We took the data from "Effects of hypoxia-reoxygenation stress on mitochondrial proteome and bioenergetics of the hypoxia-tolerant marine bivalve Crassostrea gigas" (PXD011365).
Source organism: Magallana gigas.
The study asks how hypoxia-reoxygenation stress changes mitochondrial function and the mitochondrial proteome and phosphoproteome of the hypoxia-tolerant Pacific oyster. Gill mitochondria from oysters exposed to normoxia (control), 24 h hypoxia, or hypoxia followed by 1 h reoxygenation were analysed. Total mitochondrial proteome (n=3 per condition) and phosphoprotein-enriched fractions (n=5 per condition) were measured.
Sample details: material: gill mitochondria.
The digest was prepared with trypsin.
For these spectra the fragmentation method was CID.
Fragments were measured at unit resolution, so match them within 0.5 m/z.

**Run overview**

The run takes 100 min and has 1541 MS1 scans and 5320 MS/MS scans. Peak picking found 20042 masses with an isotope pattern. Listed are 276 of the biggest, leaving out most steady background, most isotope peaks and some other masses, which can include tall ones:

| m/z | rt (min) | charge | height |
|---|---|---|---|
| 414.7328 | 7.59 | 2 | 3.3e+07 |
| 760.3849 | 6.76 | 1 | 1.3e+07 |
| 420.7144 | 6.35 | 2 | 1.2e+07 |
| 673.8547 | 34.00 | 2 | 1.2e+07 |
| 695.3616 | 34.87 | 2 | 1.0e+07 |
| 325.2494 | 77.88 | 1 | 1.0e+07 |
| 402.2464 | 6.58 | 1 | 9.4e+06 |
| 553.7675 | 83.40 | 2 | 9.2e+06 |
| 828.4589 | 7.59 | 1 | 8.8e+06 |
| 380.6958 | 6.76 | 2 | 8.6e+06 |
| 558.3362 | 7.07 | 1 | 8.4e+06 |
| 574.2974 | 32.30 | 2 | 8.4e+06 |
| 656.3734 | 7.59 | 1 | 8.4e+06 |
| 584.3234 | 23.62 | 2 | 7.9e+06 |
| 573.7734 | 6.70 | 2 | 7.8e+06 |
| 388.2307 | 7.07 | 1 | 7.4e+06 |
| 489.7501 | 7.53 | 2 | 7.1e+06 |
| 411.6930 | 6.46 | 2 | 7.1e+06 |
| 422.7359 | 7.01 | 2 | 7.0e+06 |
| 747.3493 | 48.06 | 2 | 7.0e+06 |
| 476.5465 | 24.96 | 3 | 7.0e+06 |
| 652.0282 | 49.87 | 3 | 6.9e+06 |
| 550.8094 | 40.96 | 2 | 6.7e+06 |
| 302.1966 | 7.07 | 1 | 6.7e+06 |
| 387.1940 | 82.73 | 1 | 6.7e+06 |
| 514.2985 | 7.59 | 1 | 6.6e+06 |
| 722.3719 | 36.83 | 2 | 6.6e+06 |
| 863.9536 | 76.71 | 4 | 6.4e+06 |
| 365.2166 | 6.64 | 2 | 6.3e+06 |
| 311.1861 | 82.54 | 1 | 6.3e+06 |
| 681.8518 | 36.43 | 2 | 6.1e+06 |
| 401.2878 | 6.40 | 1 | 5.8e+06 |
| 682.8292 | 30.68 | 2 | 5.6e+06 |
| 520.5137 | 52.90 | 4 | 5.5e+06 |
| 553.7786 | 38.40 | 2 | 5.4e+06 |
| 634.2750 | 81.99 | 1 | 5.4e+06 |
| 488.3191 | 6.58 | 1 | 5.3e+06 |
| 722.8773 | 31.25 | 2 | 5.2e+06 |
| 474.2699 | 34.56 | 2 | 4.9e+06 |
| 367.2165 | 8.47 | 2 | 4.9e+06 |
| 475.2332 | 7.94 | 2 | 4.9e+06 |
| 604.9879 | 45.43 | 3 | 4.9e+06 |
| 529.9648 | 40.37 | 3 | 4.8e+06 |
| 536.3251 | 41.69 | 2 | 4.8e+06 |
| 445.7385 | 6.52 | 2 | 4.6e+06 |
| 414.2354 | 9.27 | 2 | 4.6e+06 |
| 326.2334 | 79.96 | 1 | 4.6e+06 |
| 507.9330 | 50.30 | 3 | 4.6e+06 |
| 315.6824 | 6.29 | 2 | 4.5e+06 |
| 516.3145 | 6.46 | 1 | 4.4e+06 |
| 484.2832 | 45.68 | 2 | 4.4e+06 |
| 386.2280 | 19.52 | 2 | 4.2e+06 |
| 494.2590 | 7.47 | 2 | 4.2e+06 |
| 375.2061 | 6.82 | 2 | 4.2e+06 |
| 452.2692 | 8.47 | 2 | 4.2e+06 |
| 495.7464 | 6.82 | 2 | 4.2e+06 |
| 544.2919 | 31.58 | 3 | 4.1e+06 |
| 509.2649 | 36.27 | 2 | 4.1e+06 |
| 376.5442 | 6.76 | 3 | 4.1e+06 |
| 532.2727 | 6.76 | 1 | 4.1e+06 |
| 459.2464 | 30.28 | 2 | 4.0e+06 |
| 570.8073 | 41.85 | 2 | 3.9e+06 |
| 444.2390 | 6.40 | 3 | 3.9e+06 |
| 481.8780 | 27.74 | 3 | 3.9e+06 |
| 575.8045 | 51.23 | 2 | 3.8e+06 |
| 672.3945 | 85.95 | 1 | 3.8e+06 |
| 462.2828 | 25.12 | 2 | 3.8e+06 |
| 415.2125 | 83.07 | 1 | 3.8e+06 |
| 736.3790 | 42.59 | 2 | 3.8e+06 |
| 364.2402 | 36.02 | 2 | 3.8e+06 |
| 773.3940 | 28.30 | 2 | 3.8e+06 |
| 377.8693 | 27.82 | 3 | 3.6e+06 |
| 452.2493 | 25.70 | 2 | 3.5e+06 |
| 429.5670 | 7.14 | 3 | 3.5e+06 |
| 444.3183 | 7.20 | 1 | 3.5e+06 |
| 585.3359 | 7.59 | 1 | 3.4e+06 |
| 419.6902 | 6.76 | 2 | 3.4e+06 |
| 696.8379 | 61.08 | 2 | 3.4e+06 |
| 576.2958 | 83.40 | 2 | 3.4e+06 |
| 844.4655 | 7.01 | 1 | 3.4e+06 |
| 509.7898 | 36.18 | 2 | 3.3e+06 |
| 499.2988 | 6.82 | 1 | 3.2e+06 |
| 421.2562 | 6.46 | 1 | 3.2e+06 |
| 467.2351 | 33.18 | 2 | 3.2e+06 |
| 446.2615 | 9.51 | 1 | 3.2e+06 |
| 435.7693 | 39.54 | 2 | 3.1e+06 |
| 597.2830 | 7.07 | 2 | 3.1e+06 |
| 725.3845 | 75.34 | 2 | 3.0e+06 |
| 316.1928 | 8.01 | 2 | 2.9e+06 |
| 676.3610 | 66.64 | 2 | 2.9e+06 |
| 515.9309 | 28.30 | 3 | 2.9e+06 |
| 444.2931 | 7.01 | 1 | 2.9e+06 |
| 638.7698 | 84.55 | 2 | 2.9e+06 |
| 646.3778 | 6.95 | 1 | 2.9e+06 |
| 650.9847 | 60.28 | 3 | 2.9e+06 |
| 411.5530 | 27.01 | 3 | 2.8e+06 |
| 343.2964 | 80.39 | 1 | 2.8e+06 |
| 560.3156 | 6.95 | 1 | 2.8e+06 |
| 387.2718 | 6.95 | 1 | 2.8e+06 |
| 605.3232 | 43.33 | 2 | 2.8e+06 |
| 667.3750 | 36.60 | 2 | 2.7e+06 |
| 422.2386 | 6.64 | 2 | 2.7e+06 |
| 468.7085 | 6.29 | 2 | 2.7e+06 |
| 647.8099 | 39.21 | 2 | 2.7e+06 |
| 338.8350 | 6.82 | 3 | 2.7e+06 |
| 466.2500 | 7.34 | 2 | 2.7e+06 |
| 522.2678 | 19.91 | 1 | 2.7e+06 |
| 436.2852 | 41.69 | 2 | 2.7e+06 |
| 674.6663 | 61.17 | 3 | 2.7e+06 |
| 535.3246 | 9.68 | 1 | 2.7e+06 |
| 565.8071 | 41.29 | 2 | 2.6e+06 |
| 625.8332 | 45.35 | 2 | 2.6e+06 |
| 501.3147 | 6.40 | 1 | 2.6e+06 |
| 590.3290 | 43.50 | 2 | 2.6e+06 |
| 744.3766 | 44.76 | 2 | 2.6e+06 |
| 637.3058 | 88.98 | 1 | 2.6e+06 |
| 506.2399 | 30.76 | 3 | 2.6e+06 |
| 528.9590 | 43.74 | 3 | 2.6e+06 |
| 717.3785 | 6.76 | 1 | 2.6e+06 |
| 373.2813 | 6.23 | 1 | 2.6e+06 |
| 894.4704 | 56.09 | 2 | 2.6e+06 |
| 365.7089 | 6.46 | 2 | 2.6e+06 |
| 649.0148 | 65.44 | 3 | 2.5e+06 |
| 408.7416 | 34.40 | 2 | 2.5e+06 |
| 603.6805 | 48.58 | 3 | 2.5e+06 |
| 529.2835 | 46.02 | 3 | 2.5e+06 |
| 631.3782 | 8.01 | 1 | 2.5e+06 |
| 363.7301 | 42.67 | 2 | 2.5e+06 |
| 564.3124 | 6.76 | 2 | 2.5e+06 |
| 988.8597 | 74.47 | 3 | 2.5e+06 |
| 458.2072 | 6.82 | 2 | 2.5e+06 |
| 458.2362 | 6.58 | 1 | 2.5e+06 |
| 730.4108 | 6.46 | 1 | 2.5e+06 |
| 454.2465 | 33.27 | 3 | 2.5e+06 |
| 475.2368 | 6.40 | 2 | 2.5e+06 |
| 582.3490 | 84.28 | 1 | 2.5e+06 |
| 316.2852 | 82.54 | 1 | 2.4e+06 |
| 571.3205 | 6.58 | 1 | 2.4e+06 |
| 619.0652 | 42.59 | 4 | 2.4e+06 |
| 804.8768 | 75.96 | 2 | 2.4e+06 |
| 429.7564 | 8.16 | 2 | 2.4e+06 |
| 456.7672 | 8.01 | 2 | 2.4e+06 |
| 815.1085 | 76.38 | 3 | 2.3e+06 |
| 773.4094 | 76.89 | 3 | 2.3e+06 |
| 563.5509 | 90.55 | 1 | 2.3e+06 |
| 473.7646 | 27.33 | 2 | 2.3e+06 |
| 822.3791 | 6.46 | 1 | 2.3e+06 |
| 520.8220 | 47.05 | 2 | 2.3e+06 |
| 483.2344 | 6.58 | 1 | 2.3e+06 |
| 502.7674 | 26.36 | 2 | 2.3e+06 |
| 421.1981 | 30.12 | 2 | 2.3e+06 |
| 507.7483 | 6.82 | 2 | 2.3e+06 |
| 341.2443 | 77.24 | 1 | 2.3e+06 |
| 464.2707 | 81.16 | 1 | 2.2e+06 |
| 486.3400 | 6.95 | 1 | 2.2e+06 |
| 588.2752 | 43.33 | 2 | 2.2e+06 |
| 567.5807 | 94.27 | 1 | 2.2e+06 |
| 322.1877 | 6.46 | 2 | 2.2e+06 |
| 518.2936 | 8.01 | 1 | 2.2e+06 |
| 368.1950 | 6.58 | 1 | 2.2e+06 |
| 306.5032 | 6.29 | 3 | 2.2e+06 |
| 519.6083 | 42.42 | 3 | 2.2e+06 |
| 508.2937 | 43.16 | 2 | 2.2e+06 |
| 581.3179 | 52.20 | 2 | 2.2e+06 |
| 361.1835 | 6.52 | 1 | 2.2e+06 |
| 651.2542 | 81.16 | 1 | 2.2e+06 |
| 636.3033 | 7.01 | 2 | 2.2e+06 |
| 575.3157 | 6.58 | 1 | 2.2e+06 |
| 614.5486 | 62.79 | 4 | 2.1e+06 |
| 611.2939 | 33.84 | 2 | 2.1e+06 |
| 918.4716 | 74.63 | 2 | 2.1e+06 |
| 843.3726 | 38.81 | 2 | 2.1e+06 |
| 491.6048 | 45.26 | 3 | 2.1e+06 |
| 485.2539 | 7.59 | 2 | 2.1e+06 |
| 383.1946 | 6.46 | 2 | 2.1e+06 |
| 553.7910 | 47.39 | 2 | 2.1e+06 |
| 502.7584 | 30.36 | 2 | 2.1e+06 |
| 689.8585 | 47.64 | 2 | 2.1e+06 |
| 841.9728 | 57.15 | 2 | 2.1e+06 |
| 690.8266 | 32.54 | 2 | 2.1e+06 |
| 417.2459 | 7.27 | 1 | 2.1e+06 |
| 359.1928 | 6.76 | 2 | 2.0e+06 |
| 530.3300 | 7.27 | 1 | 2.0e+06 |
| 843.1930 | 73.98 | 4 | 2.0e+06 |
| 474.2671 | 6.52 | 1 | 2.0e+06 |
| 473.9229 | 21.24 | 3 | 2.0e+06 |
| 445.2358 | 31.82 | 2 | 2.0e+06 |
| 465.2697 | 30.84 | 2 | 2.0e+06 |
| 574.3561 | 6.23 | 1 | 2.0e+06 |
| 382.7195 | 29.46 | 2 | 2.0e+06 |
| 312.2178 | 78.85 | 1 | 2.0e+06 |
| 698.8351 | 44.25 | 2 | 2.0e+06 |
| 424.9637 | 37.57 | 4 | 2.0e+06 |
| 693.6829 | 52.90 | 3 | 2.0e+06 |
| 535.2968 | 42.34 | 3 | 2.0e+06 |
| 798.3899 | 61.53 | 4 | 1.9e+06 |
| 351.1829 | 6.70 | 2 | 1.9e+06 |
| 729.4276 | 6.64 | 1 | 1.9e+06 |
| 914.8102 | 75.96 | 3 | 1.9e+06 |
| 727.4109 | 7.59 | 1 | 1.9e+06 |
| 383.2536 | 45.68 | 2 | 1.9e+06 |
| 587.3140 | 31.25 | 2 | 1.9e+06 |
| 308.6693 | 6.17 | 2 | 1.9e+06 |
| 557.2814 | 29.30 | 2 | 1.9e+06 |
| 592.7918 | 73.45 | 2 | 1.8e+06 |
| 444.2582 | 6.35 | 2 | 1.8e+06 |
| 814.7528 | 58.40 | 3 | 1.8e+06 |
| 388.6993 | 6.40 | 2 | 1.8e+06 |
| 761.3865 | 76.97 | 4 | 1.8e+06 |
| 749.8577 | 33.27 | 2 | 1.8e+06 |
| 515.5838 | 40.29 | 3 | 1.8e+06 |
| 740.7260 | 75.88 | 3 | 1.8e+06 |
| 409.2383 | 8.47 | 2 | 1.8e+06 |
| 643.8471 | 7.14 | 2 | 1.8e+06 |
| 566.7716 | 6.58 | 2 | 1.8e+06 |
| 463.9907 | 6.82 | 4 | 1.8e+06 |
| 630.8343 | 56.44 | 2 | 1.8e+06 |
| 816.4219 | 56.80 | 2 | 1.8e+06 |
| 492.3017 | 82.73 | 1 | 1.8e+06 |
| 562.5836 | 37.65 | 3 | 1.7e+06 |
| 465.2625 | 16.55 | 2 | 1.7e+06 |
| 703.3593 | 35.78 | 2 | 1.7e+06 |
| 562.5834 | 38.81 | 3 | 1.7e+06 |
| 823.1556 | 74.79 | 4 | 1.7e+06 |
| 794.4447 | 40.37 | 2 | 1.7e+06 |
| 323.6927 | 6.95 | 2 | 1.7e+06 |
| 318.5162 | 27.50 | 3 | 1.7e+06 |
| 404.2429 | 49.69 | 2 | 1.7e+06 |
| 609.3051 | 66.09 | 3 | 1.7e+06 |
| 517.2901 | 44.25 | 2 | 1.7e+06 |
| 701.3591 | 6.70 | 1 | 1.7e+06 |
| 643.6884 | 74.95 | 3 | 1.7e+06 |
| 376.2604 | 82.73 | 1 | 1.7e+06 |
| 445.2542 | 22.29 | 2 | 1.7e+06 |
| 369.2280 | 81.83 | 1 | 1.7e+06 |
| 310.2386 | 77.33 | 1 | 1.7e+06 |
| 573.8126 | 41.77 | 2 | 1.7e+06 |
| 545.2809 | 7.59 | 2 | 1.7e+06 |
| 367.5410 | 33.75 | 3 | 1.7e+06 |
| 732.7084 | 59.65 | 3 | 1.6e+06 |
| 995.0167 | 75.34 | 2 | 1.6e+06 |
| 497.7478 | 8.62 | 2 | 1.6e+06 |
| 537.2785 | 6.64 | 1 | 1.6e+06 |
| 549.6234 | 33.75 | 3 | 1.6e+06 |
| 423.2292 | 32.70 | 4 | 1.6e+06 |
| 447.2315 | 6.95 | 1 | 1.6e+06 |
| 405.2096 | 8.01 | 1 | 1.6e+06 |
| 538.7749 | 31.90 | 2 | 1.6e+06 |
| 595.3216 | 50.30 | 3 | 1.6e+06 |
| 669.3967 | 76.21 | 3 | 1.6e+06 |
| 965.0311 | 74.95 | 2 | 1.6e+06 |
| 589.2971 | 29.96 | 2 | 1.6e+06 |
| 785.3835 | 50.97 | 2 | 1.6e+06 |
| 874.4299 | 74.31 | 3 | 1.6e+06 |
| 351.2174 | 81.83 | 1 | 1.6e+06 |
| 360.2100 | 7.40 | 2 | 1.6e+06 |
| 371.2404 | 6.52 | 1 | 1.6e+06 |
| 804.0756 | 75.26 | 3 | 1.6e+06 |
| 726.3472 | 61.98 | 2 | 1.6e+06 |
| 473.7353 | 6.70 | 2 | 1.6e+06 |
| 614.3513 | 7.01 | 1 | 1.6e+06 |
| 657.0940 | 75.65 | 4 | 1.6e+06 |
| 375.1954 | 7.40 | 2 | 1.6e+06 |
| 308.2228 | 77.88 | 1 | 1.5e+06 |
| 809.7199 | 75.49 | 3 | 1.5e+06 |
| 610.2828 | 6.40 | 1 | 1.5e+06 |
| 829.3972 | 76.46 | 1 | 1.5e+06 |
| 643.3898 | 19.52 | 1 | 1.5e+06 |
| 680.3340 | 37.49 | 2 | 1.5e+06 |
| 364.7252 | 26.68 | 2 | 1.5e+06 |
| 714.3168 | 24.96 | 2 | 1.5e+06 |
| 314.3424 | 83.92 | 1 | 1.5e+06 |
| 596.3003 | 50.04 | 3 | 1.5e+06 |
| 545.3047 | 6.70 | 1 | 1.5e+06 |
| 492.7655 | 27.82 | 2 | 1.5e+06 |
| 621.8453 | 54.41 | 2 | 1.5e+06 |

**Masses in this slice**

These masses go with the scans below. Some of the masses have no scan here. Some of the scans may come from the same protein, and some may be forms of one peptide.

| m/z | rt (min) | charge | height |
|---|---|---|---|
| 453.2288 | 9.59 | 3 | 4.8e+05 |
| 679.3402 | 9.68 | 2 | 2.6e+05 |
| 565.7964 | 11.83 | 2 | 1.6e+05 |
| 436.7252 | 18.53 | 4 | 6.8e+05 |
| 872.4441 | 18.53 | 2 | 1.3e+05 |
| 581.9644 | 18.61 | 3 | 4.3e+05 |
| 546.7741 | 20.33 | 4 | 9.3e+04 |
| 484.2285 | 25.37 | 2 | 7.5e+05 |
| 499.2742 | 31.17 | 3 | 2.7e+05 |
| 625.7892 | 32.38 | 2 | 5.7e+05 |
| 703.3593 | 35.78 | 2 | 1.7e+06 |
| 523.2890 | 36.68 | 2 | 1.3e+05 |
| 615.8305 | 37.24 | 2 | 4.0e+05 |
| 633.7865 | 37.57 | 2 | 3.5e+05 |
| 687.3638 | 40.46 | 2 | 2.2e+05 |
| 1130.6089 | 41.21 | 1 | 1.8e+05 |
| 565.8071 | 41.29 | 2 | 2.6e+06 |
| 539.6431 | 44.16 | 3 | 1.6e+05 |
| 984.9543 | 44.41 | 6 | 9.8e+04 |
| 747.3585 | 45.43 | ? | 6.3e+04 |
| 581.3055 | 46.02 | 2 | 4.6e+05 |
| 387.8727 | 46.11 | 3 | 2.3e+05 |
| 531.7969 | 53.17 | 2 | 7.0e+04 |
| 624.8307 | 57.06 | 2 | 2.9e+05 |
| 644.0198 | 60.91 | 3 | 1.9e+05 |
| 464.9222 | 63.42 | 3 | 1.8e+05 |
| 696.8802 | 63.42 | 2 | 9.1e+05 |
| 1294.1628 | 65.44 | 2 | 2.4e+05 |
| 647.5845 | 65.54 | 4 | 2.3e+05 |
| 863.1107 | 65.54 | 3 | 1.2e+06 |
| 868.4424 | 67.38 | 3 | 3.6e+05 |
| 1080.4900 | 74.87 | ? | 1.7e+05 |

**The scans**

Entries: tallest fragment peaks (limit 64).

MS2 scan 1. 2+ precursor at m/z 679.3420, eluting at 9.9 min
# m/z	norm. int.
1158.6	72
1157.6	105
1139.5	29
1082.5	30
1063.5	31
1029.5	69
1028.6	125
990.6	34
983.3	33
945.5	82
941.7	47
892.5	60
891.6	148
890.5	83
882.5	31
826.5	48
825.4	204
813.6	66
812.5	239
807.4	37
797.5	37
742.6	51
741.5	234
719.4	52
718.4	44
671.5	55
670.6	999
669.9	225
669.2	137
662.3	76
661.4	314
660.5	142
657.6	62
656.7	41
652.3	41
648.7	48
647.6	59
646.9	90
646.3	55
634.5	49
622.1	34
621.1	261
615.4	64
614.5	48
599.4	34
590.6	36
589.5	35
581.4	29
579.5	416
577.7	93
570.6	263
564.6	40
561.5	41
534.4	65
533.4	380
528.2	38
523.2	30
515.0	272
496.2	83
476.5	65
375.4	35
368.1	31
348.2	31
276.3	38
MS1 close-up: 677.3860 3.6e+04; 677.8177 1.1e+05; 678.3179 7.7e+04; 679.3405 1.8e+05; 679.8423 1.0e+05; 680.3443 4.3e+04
Annotation:
276.3 y2 +TR
375.4 y3 +V
533.4 y5 +GT
741.5 y7 +AH
812.5 y8 +A
941.7 y9 +E
1028.6 y10 +S
515.0 y10(2+)
1157.6 y11 +E
579.5 y11(2+)
825.4 b8
882.5 b9 +G
1082.5 b11 +TV
570.6 y11-H2O(2+)
528.2 b5-H2O
599.4 b6-H2O
807.4 b8-H2O
797.5 a8
534.4 y5 M+1
742.6 y7 M+1
813.6 y8 M+1
826.5 b8 M+1
1029.5 y10 M+1
1158.6 y11 M+1
Best hit: TVESEAAHGTVTR (0.99)

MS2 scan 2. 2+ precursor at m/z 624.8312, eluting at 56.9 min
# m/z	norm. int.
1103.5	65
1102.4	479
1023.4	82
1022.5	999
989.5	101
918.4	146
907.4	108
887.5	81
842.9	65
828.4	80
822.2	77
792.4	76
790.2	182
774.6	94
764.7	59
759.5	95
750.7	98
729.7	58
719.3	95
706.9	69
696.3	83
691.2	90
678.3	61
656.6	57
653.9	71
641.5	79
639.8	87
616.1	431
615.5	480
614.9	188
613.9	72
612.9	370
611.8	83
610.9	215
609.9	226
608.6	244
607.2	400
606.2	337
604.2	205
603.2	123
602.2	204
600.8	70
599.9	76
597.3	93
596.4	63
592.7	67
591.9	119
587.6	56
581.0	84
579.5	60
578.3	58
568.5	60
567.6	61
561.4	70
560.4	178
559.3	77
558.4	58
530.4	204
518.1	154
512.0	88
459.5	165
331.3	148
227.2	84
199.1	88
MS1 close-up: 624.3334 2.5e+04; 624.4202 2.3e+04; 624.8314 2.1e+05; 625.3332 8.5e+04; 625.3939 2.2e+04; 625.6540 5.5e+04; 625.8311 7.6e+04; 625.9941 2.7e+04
Annotation:
331.3 y3 +ALK
459.5 y4 +Q
530.4 y5 +A
792.4 y7 +M(+31.99)V
907.4 y8 +D
1022.5 y9 +D
512.0 y9(2+)
227.2 b2 +LI
719.3 b6
790.2 b7 +A
918.4 b8 +Q
989.5 b9 +A
1102.4 b10 +L
602.2 b5-H2O
199.1 a2
615.5 parent-H2O(2+)
1023.4 y9 M+1
1103.5 b10 M+1
Best hit: LIDDM(+31.99)VAQALK (0.90)

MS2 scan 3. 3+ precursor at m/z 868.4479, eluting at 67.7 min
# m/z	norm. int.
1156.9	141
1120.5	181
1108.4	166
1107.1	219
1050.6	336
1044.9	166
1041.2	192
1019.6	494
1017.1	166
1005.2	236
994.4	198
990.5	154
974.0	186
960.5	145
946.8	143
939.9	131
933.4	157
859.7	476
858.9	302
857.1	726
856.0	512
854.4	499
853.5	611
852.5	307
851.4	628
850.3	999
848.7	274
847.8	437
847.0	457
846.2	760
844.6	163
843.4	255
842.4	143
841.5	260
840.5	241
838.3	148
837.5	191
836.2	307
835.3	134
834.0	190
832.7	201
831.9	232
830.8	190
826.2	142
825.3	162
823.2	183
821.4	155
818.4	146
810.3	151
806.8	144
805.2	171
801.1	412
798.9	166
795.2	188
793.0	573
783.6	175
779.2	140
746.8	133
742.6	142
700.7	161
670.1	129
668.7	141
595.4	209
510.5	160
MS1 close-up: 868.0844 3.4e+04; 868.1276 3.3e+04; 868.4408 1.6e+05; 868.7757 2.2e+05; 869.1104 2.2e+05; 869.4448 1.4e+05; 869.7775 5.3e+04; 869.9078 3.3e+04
Annotation:
821.4 y7
1019.6 y9 +PT
510.5 y9(2+)
1120.5 y10 +T
1005.2 y18(2+)
742.6 b14(2+)
793.0 b15(2+) +T
841.5 b16(2+) +P
595.4 b6 or b12-H2O(2+)
Best hit: ANPPSQPSVTEVM(+31.99)ITPTTADFIVR (0.35)

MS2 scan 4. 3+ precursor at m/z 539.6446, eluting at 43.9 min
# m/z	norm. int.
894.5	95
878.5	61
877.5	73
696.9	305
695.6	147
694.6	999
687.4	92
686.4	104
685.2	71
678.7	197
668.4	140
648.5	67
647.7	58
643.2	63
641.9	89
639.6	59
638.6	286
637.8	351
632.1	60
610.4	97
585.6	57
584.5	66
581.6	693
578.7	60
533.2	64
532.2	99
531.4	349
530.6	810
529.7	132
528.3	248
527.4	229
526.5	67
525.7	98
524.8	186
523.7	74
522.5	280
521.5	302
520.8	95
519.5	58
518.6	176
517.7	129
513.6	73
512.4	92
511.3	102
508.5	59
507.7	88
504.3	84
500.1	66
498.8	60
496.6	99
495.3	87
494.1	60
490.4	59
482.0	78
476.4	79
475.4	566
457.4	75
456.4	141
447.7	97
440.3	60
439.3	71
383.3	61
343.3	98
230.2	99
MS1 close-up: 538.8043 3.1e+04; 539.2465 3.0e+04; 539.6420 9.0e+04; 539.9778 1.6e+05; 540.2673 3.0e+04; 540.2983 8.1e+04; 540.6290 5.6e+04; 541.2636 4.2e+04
Annotation:
511.3 y4
610.4 y5 +V
475.4 y8(2+) +PLE
581.6 y10(2+) +PD
637.8 y11(2+) +L
694.6 y12(2+) +I
230.2 b2 +TK
343.3 b3 +I
456.4 b4 +L
668.4 b6 +PD
504.3 b9(2+) +PLE
686.4 b12(2+) +VQH
495.3 b9-H2O(2+)
Best hit: TKILPDPLEVQHAR (0.99)

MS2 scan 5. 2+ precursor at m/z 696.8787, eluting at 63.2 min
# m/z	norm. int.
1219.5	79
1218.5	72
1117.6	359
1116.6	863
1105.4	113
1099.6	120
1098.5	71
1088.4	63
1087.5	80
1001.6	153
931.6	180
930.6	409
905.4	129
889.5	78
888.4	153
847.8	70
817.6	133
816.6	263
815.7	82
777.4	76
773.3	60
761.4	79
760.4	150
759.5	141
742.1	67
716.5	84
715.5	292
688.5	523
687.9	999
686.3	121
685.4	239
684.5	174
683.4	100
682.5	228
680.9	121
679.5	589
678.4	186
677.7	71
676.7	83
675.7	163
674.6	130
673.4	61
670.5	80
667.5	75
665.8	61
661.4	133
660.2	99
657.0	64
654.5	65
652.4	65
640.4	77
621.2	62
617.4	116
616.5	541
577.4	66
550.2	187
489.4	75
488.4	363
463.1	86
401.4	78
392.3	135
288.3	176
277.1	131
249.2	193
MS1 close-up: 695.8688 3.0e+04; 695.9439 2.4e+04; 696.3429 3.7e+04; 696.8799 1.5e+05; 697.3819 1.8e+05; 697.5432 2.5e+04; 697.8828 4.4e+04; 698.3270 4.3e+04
Annotation:
288.3 y2 +LR
401.4 y3 +I
488.4 y4 +S
616.5 y5 +Q
715.5 y6 +V
816.6 y7 +T
930.6 y8 +N
1001.6 y9 +A
1116.6 y10 +D
277.1 b2 +YI
392.3 b3 +D
577.4 b5 +AN
678.4 b6 +T
777.4 b7 +V
905.4 b8 +Q
661.4 b6-NH3
760.4 b7-NH3
1087.5 b10-H2O
249.2 a2
687.9 parent-H2O(2+)
489.4 y4 M+1
617.4 y5 M+1
716.5 y6 M+1
761.4 b7-NH3 M+1
817.6 y7 M+1
931.6 y8 M+1
1088.4 b10-H2O M+1
1117.6 y10 M+1
Best hit: YIDANTVQSILR (0.99)

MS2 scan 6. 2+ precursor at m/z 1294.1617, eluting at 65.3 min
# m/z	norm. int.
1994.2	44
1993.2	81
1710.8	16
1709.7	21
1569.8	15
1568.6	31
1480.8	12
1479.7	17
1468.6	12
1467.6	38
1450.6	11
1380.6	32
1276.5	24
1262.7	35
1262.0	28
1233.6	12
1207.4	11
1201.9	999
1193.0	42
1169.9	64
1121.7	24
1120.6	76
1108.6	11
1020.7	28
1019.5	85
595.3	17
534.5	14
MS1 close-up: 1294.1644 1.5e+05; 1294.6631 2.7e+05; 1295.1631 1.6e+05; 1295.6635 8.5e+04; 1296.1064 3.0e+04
Annotation:
1019.5 y9
1120.6 y10 +T
1233.6 y11 +I
1380.6 y12 +M(+15.99)
1709.7 y15 +TEV
1993.2 y18 +PSV
1201.9 y22(2+)
1207.4 b12
1467.6 b14 +M(+15.99)I
1568.6 b15 +T
1450.6 b14-NH3
1020.7 y9 M+1
1121.7 y10 M+1
1468.6 b14 M+1
1569.8 b15 M+1
1710.8 y15 M+1
1994.2 y18 M+1
Best hit: ANPPSQPSVTEVM(+15.99)ITPTTADFIVR (0.90)

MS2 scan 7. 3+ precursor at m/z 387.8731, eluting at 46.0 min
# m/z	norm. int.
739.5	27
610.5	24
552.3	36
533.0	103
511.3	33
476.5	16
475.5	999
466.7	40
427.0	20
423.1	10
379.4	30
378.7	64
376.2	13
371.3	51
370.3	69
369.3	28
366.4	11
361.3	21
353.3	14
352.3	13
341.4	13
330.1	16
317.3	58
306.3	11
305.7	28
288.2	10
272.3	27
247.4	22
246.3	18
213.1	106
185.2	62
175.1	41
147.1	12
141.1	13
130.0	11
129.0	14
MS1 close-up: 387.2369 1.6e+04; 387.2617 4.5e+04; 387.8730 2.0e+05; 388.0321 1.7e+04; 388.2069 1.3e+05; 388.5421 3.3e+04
Compared with scan 4, this peptide measures about 455.31 Da lighter. Recurring here: that scan's y4, y5 and y8(2+). Shifted by that mass: scan 4's b6 to 213.1 (b2 here).
Annotation:
175.1 y1 +R
511.3 y4 +QHA
610.5 y5 +V
305.7 y5(2+)
739.5 y6 +E
370.3 y6(2+)
427.0 y7(2+) +L
475.5 y8(2+) +P
533.0 y9(2+) +D
213.1 b2 +PD
552.3 b5 +PLE
361.3 y6-H2O(2+)
185.2 a2
Best hit: PDPLEVQHAR (0.99)

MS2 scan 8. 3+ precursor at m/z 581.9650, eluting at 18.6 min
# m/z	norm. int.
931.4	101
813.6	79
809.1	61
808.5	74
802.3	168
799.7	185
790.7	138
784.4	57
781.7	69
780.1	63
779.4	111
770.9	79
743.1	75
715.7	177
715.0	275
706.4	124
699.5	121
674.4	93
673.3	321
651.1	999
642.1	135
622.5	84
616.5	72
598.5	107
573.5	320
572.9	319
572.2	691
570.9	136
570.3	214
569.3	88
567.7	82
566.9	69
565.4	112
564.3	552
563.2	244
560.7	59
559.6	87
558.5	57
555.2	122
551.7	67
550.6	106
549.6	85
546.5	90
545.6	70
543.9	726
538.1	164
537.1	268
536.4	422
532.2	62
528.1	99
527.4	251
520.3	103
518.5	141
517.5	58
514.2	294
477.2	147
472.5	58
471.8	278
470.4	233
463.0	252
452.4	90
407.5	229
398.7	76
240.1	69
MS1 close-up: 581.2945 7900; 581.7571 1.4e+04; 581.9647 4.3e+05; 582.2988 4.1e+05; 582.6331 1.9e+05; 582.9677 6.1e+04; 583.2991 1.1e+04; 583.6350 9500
Annotation:
470.4 y4
598.5 y5 +K
699.5 y6 +T
813.6 y7 +N
407.5 y7(2+)
471.8 y8(2+) +E
536.4 y9(2+) +E
622.5 y11(2+) +GD
651.1 y12(2+) +G
715.0 y13(2+) +K
477.2 y13(3+)
779.4 y14(2+) +E
520.3 y14(3+)
543.9 y15(3+) +A
673.3 b7
802.3 b8 +E
931.4 b9 +E
573.5 b11(2+) +NT
743.1 b14(2+) +KPL
799.7 b15(2+) +L
784.4 b8-H2O
674.4 b7 M+1
Best hit: DAEKGGDEENTKPLLK (0.99)

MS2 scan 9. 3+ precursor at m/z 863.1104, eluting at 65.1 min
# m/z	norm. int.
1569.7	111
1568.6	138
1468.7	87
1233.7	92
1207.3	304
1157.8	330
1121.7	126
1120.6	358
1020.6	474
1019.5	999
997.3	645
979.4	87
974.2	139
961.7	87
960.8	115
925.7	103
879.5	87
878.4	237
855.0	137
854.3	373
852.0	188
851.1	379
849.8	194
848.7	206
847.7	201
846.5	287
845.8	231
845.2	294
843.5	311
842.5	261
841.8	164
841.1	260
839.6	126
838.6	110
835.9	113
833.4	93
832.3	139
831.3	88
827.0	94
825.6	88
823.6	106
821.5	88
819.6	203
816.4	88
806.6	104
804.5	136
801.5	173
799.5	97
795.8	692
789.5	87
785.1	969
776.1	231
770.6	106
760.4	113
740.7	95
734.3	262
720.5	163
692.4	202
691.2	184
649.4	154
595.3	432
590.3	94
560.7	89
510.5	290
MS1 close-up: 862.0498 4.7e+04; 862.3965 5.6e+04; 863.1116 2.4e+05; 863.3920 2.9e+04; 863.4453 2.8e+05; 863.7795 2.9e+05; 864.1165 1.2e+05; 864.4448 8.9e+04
The same neutral mass as scan 6, in a different charge state and at about the same time. Recurring here: that scan's y9, y10 and y11.
Annotation:
649.4 y5
720.5 y6 +A
821.5 y7 +T
1019.5 y9 +PT
510.5 y9(2+)
1120.6 y10 +T
1233.7 y11 +I
691.2 y12(2+) +M(+15.99)
740.7 y13(2+) +V
997.3 y18(2+)
595.3 b6
692.4 b7 +P
878.4 b9 +SV
979.4 b10 +T
734.3 b14(2+)
785.1 b15(2+) +T
1157.8 b22(2+)
1207.3 b23(2+) +V
846.5 y15-H2O(2+)
776.1 b15-H2O(2+)
879.5 b9 M+1
1020.6 y9 M+1
1121.7 y10 M+1
Best hit: ANPPSQPSVTEVM(+15.99)ITPTTADFIVR (0.99)

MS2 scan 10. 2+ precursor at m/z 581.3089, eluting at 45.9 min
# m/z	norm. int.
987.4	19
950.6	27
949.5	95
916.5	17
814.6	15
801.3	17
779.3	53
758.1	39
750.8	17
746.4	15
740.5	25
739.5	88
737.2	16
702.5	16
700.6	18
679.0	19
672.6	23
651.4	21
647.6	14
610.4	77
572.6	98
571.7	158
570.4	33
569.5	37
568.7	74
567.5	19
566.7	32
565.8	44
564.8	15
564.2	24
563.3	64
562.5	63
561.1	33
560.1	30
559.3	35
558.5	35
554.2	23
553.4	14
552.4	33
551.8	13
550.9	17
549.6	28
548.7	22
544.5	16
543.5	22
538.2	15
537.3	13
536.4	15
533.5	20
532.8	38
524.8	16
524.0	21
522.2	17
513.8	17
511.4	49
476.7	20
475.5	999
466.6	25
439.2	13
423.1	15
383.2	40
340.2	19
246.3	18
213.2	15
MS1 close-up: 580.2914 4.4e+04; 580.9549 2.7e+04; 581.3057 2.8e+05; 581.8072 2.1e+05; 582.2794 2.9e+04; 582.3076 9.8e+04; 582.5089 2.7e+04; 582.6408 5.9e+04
The same neutral mass as scan 7, at another charge and at about the same time. Recurring here: that scan's b5, y4, y5, y6, y8(2+) and y9(2+).
Annotation:
383.2 y3 +HAR
511.4 y4 +Q
610.4 y5 +V
739.5 y6 +E
949.5 y8 +PL
475.5 y8(2+)
532.8 y9(2+) +D
552.4 b5
651.4 b6 +V
553.4 b5 M+1
740.5 y6 M+1
950.6 y8 M+1
Best hit: PDPLEVQHAR (0.99)

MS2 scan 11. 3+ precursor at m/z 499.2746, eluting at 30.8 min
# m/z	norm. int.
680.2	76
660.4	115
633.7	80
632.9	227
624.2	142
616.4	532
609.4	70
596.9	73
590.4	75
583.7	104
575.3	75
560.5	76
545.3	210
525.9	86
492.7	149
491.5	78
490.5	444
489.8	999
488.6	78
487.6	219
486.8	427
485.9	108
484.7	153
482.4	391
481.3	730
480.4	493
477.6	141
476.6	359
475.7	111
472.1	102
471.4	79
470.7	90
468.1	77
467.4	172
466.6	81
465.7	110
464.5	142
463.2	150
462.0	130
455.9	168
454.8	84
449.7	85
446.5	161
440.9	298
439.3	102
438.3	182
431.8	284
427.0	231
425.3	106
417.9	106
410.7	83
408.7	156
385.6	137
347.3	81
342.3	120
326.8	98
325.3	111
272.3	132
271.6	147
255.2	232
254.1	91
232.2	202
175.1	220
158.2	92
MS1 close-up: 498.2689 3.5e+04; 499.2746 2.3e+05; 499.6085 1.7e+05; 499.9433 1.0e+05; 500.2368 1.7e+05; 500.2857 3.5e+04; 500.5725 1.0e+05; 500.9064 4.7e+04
Annotation:
175.1 y1 +R
232.2 y2 +G
347.3 y3 +D
545.3 y5 +VV
616.4 y6 +A
408.7 y8(2+) +SI
680.2 y13(2+)
440.9 b8(2+)
476.6 b9(2+) +A
525.9 b10(2+) +V
575.3 b11(2+) +V
632.9 b12(2+) +D
Best hit: HKAPVM(+15.99)SIAVVDGR (0.99)

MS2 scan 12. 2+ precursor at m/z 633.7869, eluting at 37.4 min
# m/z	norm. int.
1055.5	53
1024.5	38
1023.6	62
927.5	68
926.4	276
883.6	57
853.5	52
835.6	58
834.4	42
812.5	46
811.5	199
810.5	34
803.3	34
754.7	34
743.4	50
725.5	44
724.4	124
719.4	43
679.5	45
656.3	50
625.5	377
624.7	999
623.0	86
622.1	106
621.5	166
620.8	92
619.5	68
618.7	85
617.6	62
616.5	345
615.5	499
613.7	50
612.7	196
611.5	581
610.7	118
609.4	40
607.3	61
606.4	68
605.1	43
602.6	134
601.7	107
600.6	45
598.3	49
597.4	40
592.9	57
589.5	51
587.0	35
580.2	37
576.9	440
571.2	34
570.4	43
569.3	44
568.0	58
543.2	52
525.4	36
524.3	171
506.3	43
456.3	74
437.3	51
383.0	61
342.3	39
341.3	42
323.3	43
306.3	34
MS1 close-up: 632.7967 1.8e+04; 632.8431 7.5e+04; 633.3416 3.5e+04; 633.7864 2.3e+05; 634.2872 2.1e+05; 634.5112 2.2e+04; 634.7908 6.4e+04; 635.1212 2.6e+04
Annotation:
437.3 y3 +M(+31.99)VR
524.3 y4 +S
611.5 y5 +S
724.4 y6 +I
811.5 y7 +S
926.4 y8 +D
1055.5 y9 +E
576.9 y10(2+) +P
341.3 b3 +NPE
456.3 b4 +D
543.2 b5 +S
656.3 b6 +I
743.4 b7 +S
506.3 y4-H2O
624.7 parent-H2O(2+)
525.4 y4 M+1
927.5 y8 M+1
Best hit: NPEDSISSM(+31.99)VR (0.85)

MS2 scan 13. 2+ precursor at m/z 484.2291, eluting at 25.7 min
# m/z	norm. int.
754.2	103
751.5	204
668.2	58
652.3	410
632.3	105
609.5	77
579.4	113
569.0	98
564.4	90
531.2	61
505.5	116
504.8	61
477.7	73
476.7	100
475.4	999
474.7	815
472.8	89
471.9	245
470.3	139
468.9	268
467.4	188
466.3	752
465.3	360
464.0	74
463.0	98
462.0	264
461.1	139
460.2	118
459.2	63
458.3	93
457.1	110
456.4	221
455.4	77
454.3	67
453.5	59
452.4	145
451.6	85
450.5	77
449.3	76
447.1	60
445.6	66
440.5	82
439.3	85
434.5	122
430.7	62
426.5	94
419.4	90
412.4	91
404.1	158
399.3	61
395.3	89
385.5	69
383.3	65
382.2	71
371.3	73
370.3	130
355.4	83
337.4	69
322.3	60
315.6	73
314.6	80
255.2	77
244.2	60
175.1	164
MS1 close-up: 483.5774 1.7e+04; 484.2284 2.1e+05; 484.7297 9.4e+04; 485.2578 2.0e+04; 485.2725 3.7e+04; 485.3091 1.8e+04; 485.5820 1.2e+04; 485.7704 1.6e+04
Annotation: none made
Best hit: unassigned

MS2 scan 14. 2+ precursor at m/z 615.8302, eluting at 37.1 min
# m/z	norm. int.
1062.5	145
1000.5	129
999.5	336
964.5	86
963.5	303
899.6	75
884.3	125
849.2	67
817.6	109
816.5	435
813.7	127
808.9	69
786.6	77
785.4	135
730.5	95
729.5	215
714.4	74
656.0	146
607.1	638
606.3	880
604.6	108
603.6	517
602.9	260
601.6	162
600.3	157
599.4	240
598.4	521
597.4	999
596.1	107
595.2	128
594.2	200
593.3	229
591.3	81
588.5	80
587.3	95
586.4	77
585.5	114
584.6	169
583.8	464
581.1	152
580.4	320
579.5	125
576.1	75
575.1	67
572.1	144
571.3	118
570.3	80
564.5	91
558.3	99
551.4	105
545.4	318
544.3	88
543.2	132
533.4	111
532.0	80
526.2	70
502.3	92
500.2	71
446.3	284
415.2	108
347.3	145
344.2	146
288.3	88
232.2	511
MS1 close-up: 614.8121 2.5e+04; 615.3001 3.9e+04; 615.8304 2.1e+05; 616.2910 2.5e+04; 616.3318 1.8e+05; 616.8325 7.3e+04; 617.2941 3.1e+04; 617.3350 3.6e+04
Against scan 11, this peptide measures about 265.16 Da lighter. Shared peaks include scan 11's y2, y3 and y5.
Annotation:
232.2 y2 +GR
347.3 y3 +D
446.3 y4 +V
545.4 y5 +V
729.5 y7 +IA
816.5 y8 +S
963.5 y9 +M(+15.99)
1062.5 y10 +V
532.0 y10(2+)
580.4 y11(2+) +P
415.2 b4
502.3 b5 +S
785.4 b8 +IAV
999.5 b10 +VD
597.4 b6-H2O
598.4 b6-H2O M+1
730.5 y7 M+1
786.6 b8 M+1
817.6 y8 M+1
964.5 y9 M+1
1000.5 b10 M+1
Best hit: APVM(+15.99)SIAVVDGR (0.99)

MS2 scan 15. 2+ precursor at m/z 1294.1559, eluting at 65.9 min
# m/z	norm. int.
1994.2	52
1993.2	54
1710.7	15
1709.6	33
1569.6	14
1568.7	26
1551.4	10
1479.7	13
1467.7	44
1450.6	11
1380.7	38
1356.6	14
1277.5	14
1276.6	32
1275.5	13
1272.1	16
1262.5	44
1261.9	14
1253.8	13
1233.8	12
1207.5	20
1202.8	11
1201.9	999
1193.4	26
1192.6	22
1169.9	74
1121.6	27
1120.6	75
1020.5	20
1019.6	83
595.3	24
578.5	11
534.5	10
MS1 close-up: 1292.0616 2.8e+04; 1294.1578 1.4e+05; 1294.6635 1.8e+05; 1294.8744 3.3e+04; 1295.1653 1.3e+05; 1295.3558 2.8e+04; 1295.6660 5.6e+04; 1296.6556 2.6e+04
The same precursor as scan 6. Recurring here: that scan's b14, b15, y9, y10, y12, y18 and y22(2+).
Annotation:
1019.6 y9
1120.6 y10 +T
1380.7 y12 +M(+15.99)I
1993.2 y18
1201.9 y22(2+)
595.3 b6
1467.7 b14
1568.7 b15 +T
1192.6 y22-H2O(2+)
1020.5 y9 M+1
1121.6 y10 M+1
1569.6 b15 M+1
1994.2 y18 M+1
Best hit: ANPPSQPSVTEVM(+15.99)ITPTTADFIVR (0.90)

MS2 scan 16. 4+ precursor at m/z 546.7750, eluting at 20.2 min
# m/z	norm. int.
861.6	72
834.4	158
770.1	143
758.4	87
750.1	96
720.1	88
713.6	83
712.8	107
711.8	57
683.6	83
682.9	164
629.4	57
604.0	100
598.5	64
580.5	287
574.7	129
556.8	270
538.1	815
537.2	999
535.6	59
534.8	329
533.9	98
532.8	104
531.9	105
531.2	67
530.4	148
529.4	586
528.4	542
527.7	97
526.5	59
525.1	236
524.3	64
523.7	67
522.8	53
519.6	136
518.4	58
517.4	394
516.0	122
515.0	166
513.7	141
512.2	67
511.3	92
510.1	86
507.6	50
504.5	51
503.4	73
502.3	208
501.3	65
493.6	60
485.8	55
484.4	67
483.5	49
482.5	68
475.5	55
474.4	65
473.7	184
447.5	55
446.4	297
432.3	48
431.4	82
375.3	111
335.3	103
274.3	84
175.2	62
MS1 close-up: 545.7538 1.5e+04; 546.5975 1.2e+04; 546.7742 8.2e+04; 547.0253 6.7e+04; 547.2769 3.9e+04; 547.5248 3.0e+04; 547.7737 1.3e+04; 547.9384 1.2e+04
Annotation:
175.2 y1 +R
375.3 y3 +SI
446.4 y4 +A
517.4 y5 +A
758.4 y14(2+)
335.3 b6(2+)
712.8 b13(2+)
770.1 b14(2+) +N
834.4 b15(2+) +E
556.8 b15(3+)
580.5 b16(3+) +A
629.4 y6-NH3
447.5 y4 M+1
518.4 y5 M+1
Best hit: SKQEPVGDKPM(+15.99)PNNEAASIR (0.99)

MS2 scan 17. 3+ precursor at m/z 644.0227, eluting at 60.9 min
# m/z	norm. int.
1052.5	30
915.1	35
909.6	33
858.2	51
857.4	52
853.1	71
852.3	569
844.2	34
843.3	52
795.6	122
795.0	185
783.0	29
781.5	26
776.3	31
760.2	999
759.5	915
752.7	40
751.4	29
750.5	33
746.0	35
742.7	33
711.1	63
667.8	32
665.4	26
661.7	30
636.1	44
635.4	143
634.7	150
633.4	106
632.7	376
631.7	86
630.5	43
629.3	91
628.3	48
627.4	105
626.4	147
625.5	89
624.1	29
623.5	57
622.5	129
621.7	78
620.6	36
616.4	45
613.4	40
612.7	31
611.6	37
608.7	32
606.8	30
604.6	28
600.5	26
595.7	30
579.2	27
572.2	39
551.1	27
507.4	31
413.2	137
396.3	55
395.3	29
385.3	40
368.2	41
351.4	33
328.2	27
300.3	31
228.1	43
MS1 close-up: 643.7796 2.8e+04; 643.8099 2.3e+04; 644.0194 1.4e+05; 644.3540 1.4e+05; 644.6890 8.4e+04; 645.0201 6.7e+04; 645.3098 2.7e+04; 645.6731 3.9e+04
Annotation:
711.1 y14(2+)
759.5 y15(2+) +P
795.0 y16(2+) +A
852.3 y17(2+) +N
228.1 b2 +LN
413.2 b4 +NA
622.5 b13(2+)
626.4 a7
Best hit: LNNAPGSNFVSAAKELGLK (0.90)

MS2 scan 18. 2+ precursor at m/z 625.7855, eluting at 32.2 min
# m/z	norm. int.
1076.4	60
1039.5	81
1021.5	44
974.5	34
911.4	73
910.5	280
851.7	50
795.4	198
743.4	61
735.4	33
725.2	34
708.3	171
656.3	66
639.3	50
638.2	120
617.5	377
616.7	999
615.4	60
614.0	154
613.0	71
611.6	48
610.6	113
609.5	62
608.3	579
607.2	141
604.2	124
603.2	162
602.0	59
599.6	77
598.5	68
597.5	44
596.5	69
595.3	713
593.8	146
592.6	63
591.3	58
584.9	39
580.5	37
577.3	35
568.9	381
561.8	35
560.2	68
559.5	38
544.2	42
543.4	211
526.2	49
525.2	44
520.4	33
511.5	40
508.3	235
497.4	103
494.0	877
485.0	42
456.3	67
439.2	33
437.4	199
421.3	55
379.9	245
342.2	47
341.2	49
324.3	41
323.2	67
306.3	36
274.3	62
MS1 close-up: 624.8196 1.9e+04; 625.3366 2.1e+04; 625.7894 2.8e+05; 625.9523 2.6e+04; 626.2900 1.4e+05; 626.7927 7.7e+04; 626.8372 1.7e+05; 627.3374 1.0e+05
Compared with scan 12, the neutral mass is about 16.00 Da lighter. Shared peaks include that scan's b3, b6 and b7. Shifted by that mass: scan 12's y3 to 421.3, y4 to 508.3, y5 to 595.3, y6 to 708.3, y7 to 795.4.
Annotation:
274.3 y2 +VR
421.3 y3 +M(+15.99)
508.3 y4 +S
595.3 y5 +S
708.3 y6 +I
795.4 y7 +S
910.5 y8 +D
1039.5 y9 +E
568.9 y10(2+) +P
341.2 b3 +NPE
656.3 b6 +DSI
743.4 b7 +S
1076.4 b10 +SM(+15.99)V
577.3 y5-H2O
1021.5 y9-H2O
323.2 b3-H2O
439.2 b4-NH3
525.2 b5-H2O
526.2 b5-NH3
638.2 b6-H2O
725.2 b7-H2O
616.7 parent-H2O(2+)
596.5 y5 M+1
911.4 y8 M+1
Best hit: NPEDSISSM(+15.99)VR (0.90)

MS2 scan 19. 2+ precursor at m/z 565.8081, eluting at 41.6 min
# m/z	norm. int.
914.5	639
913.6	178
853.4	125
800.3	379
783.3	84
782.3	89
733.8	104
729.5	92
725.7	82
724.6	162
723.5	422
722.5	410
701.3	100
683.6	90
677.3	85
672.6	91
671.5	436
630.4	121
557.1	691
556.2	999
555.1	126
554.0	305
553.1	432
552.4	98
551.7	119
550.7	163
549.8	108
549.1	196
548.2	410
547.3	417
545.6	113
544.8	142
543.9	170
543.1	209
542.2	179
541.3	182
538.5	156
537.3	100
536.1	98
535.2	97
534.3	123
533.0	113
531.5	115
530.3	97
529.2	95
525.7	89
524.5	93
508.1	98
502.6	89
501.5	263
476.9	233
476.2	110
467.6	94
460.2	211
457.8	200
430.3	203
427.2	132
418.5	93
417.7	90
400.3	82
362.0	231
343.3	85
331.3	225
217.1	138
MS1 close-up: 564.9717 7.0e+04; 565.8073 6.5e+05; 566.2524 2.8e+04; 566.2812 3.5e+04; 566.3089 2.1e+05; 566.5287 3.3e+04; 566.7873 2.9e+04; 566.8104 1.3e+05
Annotation:
430.3 y4
501.5 y5 +A
671.5 y7 +VA
914.5 y9 +NE
217.1 b2 +SE
460.2 b4 +NE
630.4 b6 +VA
701.3 b7 +A
913.6 b9 +VL
541.3 b5-H2O
331.3 y3 or b3
800.3 y8 or b8
502.6 y5 M+1
672.6 y7 M+1
Best hit: SENEVAAVLAK (0.99)

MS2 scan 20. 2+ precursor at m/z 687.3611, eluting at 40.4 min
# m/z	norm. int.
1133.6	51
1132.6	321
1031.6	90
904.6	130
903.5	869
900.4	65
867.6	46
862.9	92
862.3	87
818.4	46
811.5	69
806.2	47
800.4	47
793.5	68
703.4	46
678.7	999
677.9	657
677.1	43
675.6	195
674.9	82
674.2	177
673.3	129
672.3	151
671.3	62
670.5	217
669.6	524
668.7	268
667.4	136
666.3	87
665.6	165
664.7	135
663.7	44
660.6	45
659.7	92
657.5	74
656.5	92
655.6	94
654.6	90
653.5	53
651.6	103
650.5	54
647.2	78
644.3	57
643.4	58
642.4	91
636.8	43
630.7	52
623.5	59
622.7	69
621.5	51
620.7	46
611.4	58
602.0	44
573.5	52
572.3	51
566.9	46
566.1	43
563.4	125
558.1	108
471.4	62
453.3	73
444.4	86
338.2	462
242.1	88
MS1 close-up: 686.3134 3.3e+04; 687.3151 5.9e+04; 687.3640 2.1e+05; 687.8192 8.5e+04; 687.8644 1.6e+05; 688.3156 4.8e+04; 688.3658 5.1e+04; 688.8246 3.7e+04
Annotation:
563.4 y5
903.5 y8 +PGW
1031.6 y9 +Q
1132.6 y10 +T
566.9 y10(2+)
242.1 b2 +IQ
471.4 b4 +TQ
811.5 b7 +PGW
453.3 b4-H2O
793.5 b7-H2O
678.7 parent-H2O(2+)
904.6 y8 M+1
1133.6 y10 M+1
Best hit: IQTQPGWSSTLR (0.99)

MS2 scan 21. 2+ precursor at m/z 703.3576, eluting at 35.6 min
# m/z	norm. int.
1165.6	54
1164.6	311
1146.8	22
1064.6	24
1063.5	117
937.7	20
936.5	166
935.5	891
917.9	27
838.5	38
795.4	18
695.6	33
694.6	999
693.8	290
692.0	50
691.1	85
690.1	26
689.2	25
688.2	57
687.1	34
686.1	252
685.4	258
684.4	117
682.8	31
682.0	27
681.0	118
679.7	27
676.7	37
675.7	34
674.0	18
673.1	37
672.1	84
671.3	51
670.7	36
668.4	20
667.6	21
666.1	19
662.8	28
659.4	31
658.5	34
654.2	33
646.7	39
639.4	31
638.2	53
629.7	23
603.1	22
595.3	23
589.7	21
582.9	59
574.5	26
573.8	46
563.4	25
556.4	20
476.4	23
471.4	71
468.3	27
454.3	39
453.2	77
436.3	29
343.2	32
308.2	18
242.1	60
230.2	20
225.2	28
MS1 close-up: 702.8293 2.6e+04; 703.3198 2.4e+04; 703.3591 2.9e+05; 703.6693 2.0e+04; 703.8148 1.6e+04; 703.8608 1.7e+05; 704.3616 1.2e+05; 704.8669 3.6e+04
Compared with scan 20, this peptide measures about 31.99 Da heavier. Recurring here: that scan's b2, b4 and y5. Shifted by that mass, divided by the ion's charge: that scan's y8 to 935.5, y9 to 1063.5, y10 to 1164.6, y10(2+) to 582.9.
Annotation:
476.4 y4
563.4 y5 +S
838.5 y7 +GW(+31.99)
935.5 y8 +P
468.3 y8(2+)
1063.5 y9 +Q
1164.6 y10 +T
582.9 y10(2+)
242.1 b2 +IQ
343.2 b3 +T
471.4 b4 +Q
225.2 b2-NH3
453.2 b4-H2O
694.6 parent-H2O(2+)
936.5 y8 M+1
1064.6 y9 M+1
1165.6 y10 M+1
Best hit: IQTQPGW(+31.99)SSTLR (0.80)

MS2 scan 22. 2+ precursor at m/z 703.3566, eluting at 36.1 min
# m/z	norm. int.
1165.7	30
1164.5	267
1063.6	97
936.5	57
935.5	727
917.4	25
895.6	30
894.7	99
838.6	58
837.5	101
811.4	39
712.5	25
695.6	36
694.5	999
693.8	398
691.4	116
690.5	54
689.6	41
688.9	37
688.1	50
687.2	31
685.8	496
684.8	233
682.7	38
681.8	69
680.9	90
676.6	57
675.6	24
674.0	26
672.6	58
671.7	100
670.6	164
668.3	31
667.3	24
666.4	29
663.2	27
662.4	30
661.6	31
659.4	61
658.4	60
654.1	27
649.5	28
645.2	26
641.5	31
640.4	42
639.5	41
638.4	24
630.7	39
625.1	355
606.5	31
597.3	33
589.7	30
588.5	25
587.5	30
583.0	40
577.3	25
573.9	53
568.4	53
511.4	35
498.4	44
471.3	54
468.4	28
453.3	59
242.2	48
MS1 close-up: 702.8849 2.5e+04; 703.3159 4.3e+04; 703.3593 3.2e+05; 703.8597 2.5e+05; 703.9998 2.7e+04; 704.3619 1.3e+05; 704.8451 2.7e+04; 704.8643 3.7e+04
Annotation: none made
Best hit: unassigned

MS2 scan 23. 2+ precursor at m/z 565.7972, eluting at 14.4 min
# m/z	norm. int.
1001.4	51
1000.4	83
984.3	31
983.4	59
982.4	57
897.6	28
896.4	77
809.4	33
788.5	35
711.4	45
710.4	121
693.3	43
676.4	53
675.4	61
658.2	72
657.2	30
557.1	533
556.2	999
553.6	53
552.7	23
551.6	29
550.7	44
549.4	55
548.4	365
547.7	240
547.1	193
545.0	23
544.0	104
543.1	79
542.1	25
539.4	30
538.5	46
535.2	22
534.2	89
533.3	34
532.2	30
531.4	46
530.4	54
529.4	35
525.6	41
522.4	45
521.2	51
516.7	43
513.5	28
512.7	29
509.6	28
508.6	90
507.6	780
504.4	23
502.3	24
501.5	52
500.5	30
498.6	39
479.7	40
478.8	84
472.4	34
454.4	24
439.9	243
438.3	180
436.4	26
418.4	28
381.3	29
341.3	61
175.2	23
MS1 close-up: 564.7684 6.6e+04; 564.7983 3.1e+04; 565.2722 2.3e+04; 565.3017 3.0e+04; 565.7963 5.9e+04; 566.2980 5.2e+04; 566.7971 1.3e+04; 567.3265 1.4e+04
Annotation:
341.3 y3 +PPK
438.3 y4 +P
710.4 y7 +SNA
809.4 y8 +V
896.4 y9 +S
983.4 y10 +S
439.9 y9-H2O(2+)
675.4 b7-H2O
711.4 y7 M+1
897.6 y9 M+1
Best hit: FSSVSNAPPPK (0.99)

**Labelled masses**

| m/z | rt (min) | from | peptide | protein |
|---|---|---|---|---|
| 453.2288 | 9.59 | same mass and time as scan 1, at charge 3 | TVESEAAHGTVTR | Isocitrate dehydrogenase [NADP] (A0A8W8N8J8) |
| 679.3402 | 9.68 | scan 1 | TVESEAAHGTVTR | Isocitrate dehydrogenase [NADP] (A0A8W8N8J8) |
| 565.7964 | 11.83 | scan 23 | FSSVSNAPPPK | Neural cell adhesion molecule 1 (A0A8W8L5W6) |
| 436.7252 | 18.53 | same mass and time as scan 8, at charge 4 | DAEKGGDEENTKPLLK | Neural cell adhesion molecule 1 (A0A8W8L5W6) |
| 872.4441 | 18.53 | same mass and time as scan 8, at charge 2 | DAEKGGDEENTKPLLK | Neural cell adhesion molecule 1 (A0A8W8L5W6) |
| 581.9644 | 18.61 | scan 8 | DAEKGGDEENTKPLLK | Neural cell adhesion molecule 1 (A0A8W8L5W6) |
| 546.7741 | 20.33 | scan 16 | SKQEPVGDKPM(+15.99)PNNEAASIR | Uncharacterized protein (K1RDP7) |
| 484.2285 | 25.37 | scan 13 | no label | - |
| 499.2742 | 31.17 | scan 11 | HKAPVM(+15.99)SIAVVDGR | Lethal(2) giant larvae-like protein 1 (K1PU46) |
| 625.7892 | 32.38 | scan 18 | NPEDSISSM(+15.99)VR | Lethal(2) giant larvae-like protein 1 (K1PU46) |
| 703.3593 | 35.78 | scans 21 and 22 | IQTQPGW(+31.99)SSTLR (uncertain) | Phosphate carrier protein, mitochondrial (K1QYT5), if the peptide is right |
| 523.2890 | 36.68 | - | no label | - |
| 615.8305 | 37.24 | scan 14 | APVM(+15.99)SIAVVDGR | Lethal(2) giant larvae-like protein 1 (K1PU46) |
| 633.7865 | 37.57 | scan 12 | NPEDSISSM(+31.99)VR | Lethal(2) giant larvae-like protein 1 (K1PU46) |
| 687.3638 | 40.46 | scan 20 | IQTQPGWSSTLR | Phosphate carrier protein, mitochondrial (K1QYT5) |
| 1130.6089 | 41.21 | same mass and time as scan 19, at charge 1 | SENEVAAVLAK | Lethal(2) giant larvae-like protein 1 (K1PU46) |
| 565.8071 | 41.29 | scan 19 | SENEVAAVLAK | Lethal(2) giant larvae-like protein 1 (K1PU46) |
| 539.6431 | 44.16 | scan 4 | TKILPDPLEVQHAR | Lethal(2) giant larvae-like protein 1 (K1PU46) |
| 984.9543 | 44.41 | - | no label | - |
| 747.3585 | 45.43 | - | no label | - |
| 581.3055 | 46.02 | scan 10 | PDPLEVQHAR | Lethal(2) giant larvae-like protein 1 (K1PU46) |
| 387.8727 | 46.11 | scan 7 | PDPLEVQHAR | Lethal(2) giant larvae-like protein 1 (K1PU46) |
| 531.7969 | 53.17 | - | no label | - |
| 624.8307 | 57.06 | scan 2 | LIDDM(+31.99)VAQALK | Isocitrate dehydrogenase [NADP] (A0A8W8N8J8) |
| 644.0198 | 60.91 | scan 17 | LNNAPGSNFVSAAKELGLK | Phosphate carrier protein, mitochondrial (K1QYT5) |
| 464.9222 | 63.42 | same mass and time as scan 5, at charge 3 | YIDANTVQSILR | Neural cell adhesion molecule 1 (A0A8W8L5W6) |
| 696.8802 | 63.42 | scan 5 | YIDANTVQSILR | Neural cell adhesion molecule 1 (A0A8W8L5W6) |
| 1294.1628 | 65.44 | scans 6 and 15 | ANPPSQPSVTEVM(+15.99)ITPTTADFIVR | Neural cell adhesion molecule 1 (A0A8W8L5W6) |
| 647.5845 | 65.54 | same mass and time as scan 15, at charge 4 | ANPPSQPSVTEVM(+15.99)ITPTTADFIVR | Neural cell adhesion molecule 1 (A0A8W8L5W6) |
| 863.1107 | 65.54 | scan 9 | ANPPSQPSVTEVM(+15.99)ITPTTADFIVR | Neural cell adhesion molecule 1 (A0A8W8L5W6) |
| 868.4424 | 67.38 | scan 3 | ANPPSQPSVTEVM(+31.99)ITPTTADFIVR (only a guess) | Neural cell adhesion molecule 1 (A0A8W8L5W6), if the peptide is right |
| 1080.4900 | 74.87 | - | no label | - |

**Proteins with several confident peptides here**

- Scans 1 and 2: 2 peptides of Isocitrate dehydrogenase [NADP] (A0A8W8N8J8, Magallana gigas). These scans cover residues 286-296 and 338-350 of its 444 residues.
- Scans 4, 7, 10, 11, 12, 14, 18 and 19: 6 peptides of Lethal(2) giant larvae-like protein 1 (CGI_10007347, K1PU46, Magallana gigas). These scans cover residues 1243-1253, 1294-1304 and 1310-1337 of its 1652 residues.
- Scans 5, 6, 8, 9, 15 and 23: 4 peptides of Neural cell adhesion molecule 1 (A0A8W8L5W6, Magallana gigas). These scans cover residues 472-483, 515-549 and 819-834 of its 909 residues. Scan 3 may belong here too.
- Scans 17 and 20: 2 peptides of Phosphate carrier protein, mitochondrial (CGI_10012871, K1QYT5, Magallana gigas). These scans cover residues 331-342 and 432-450 of its 503 residues. Scan 21 may belong here too.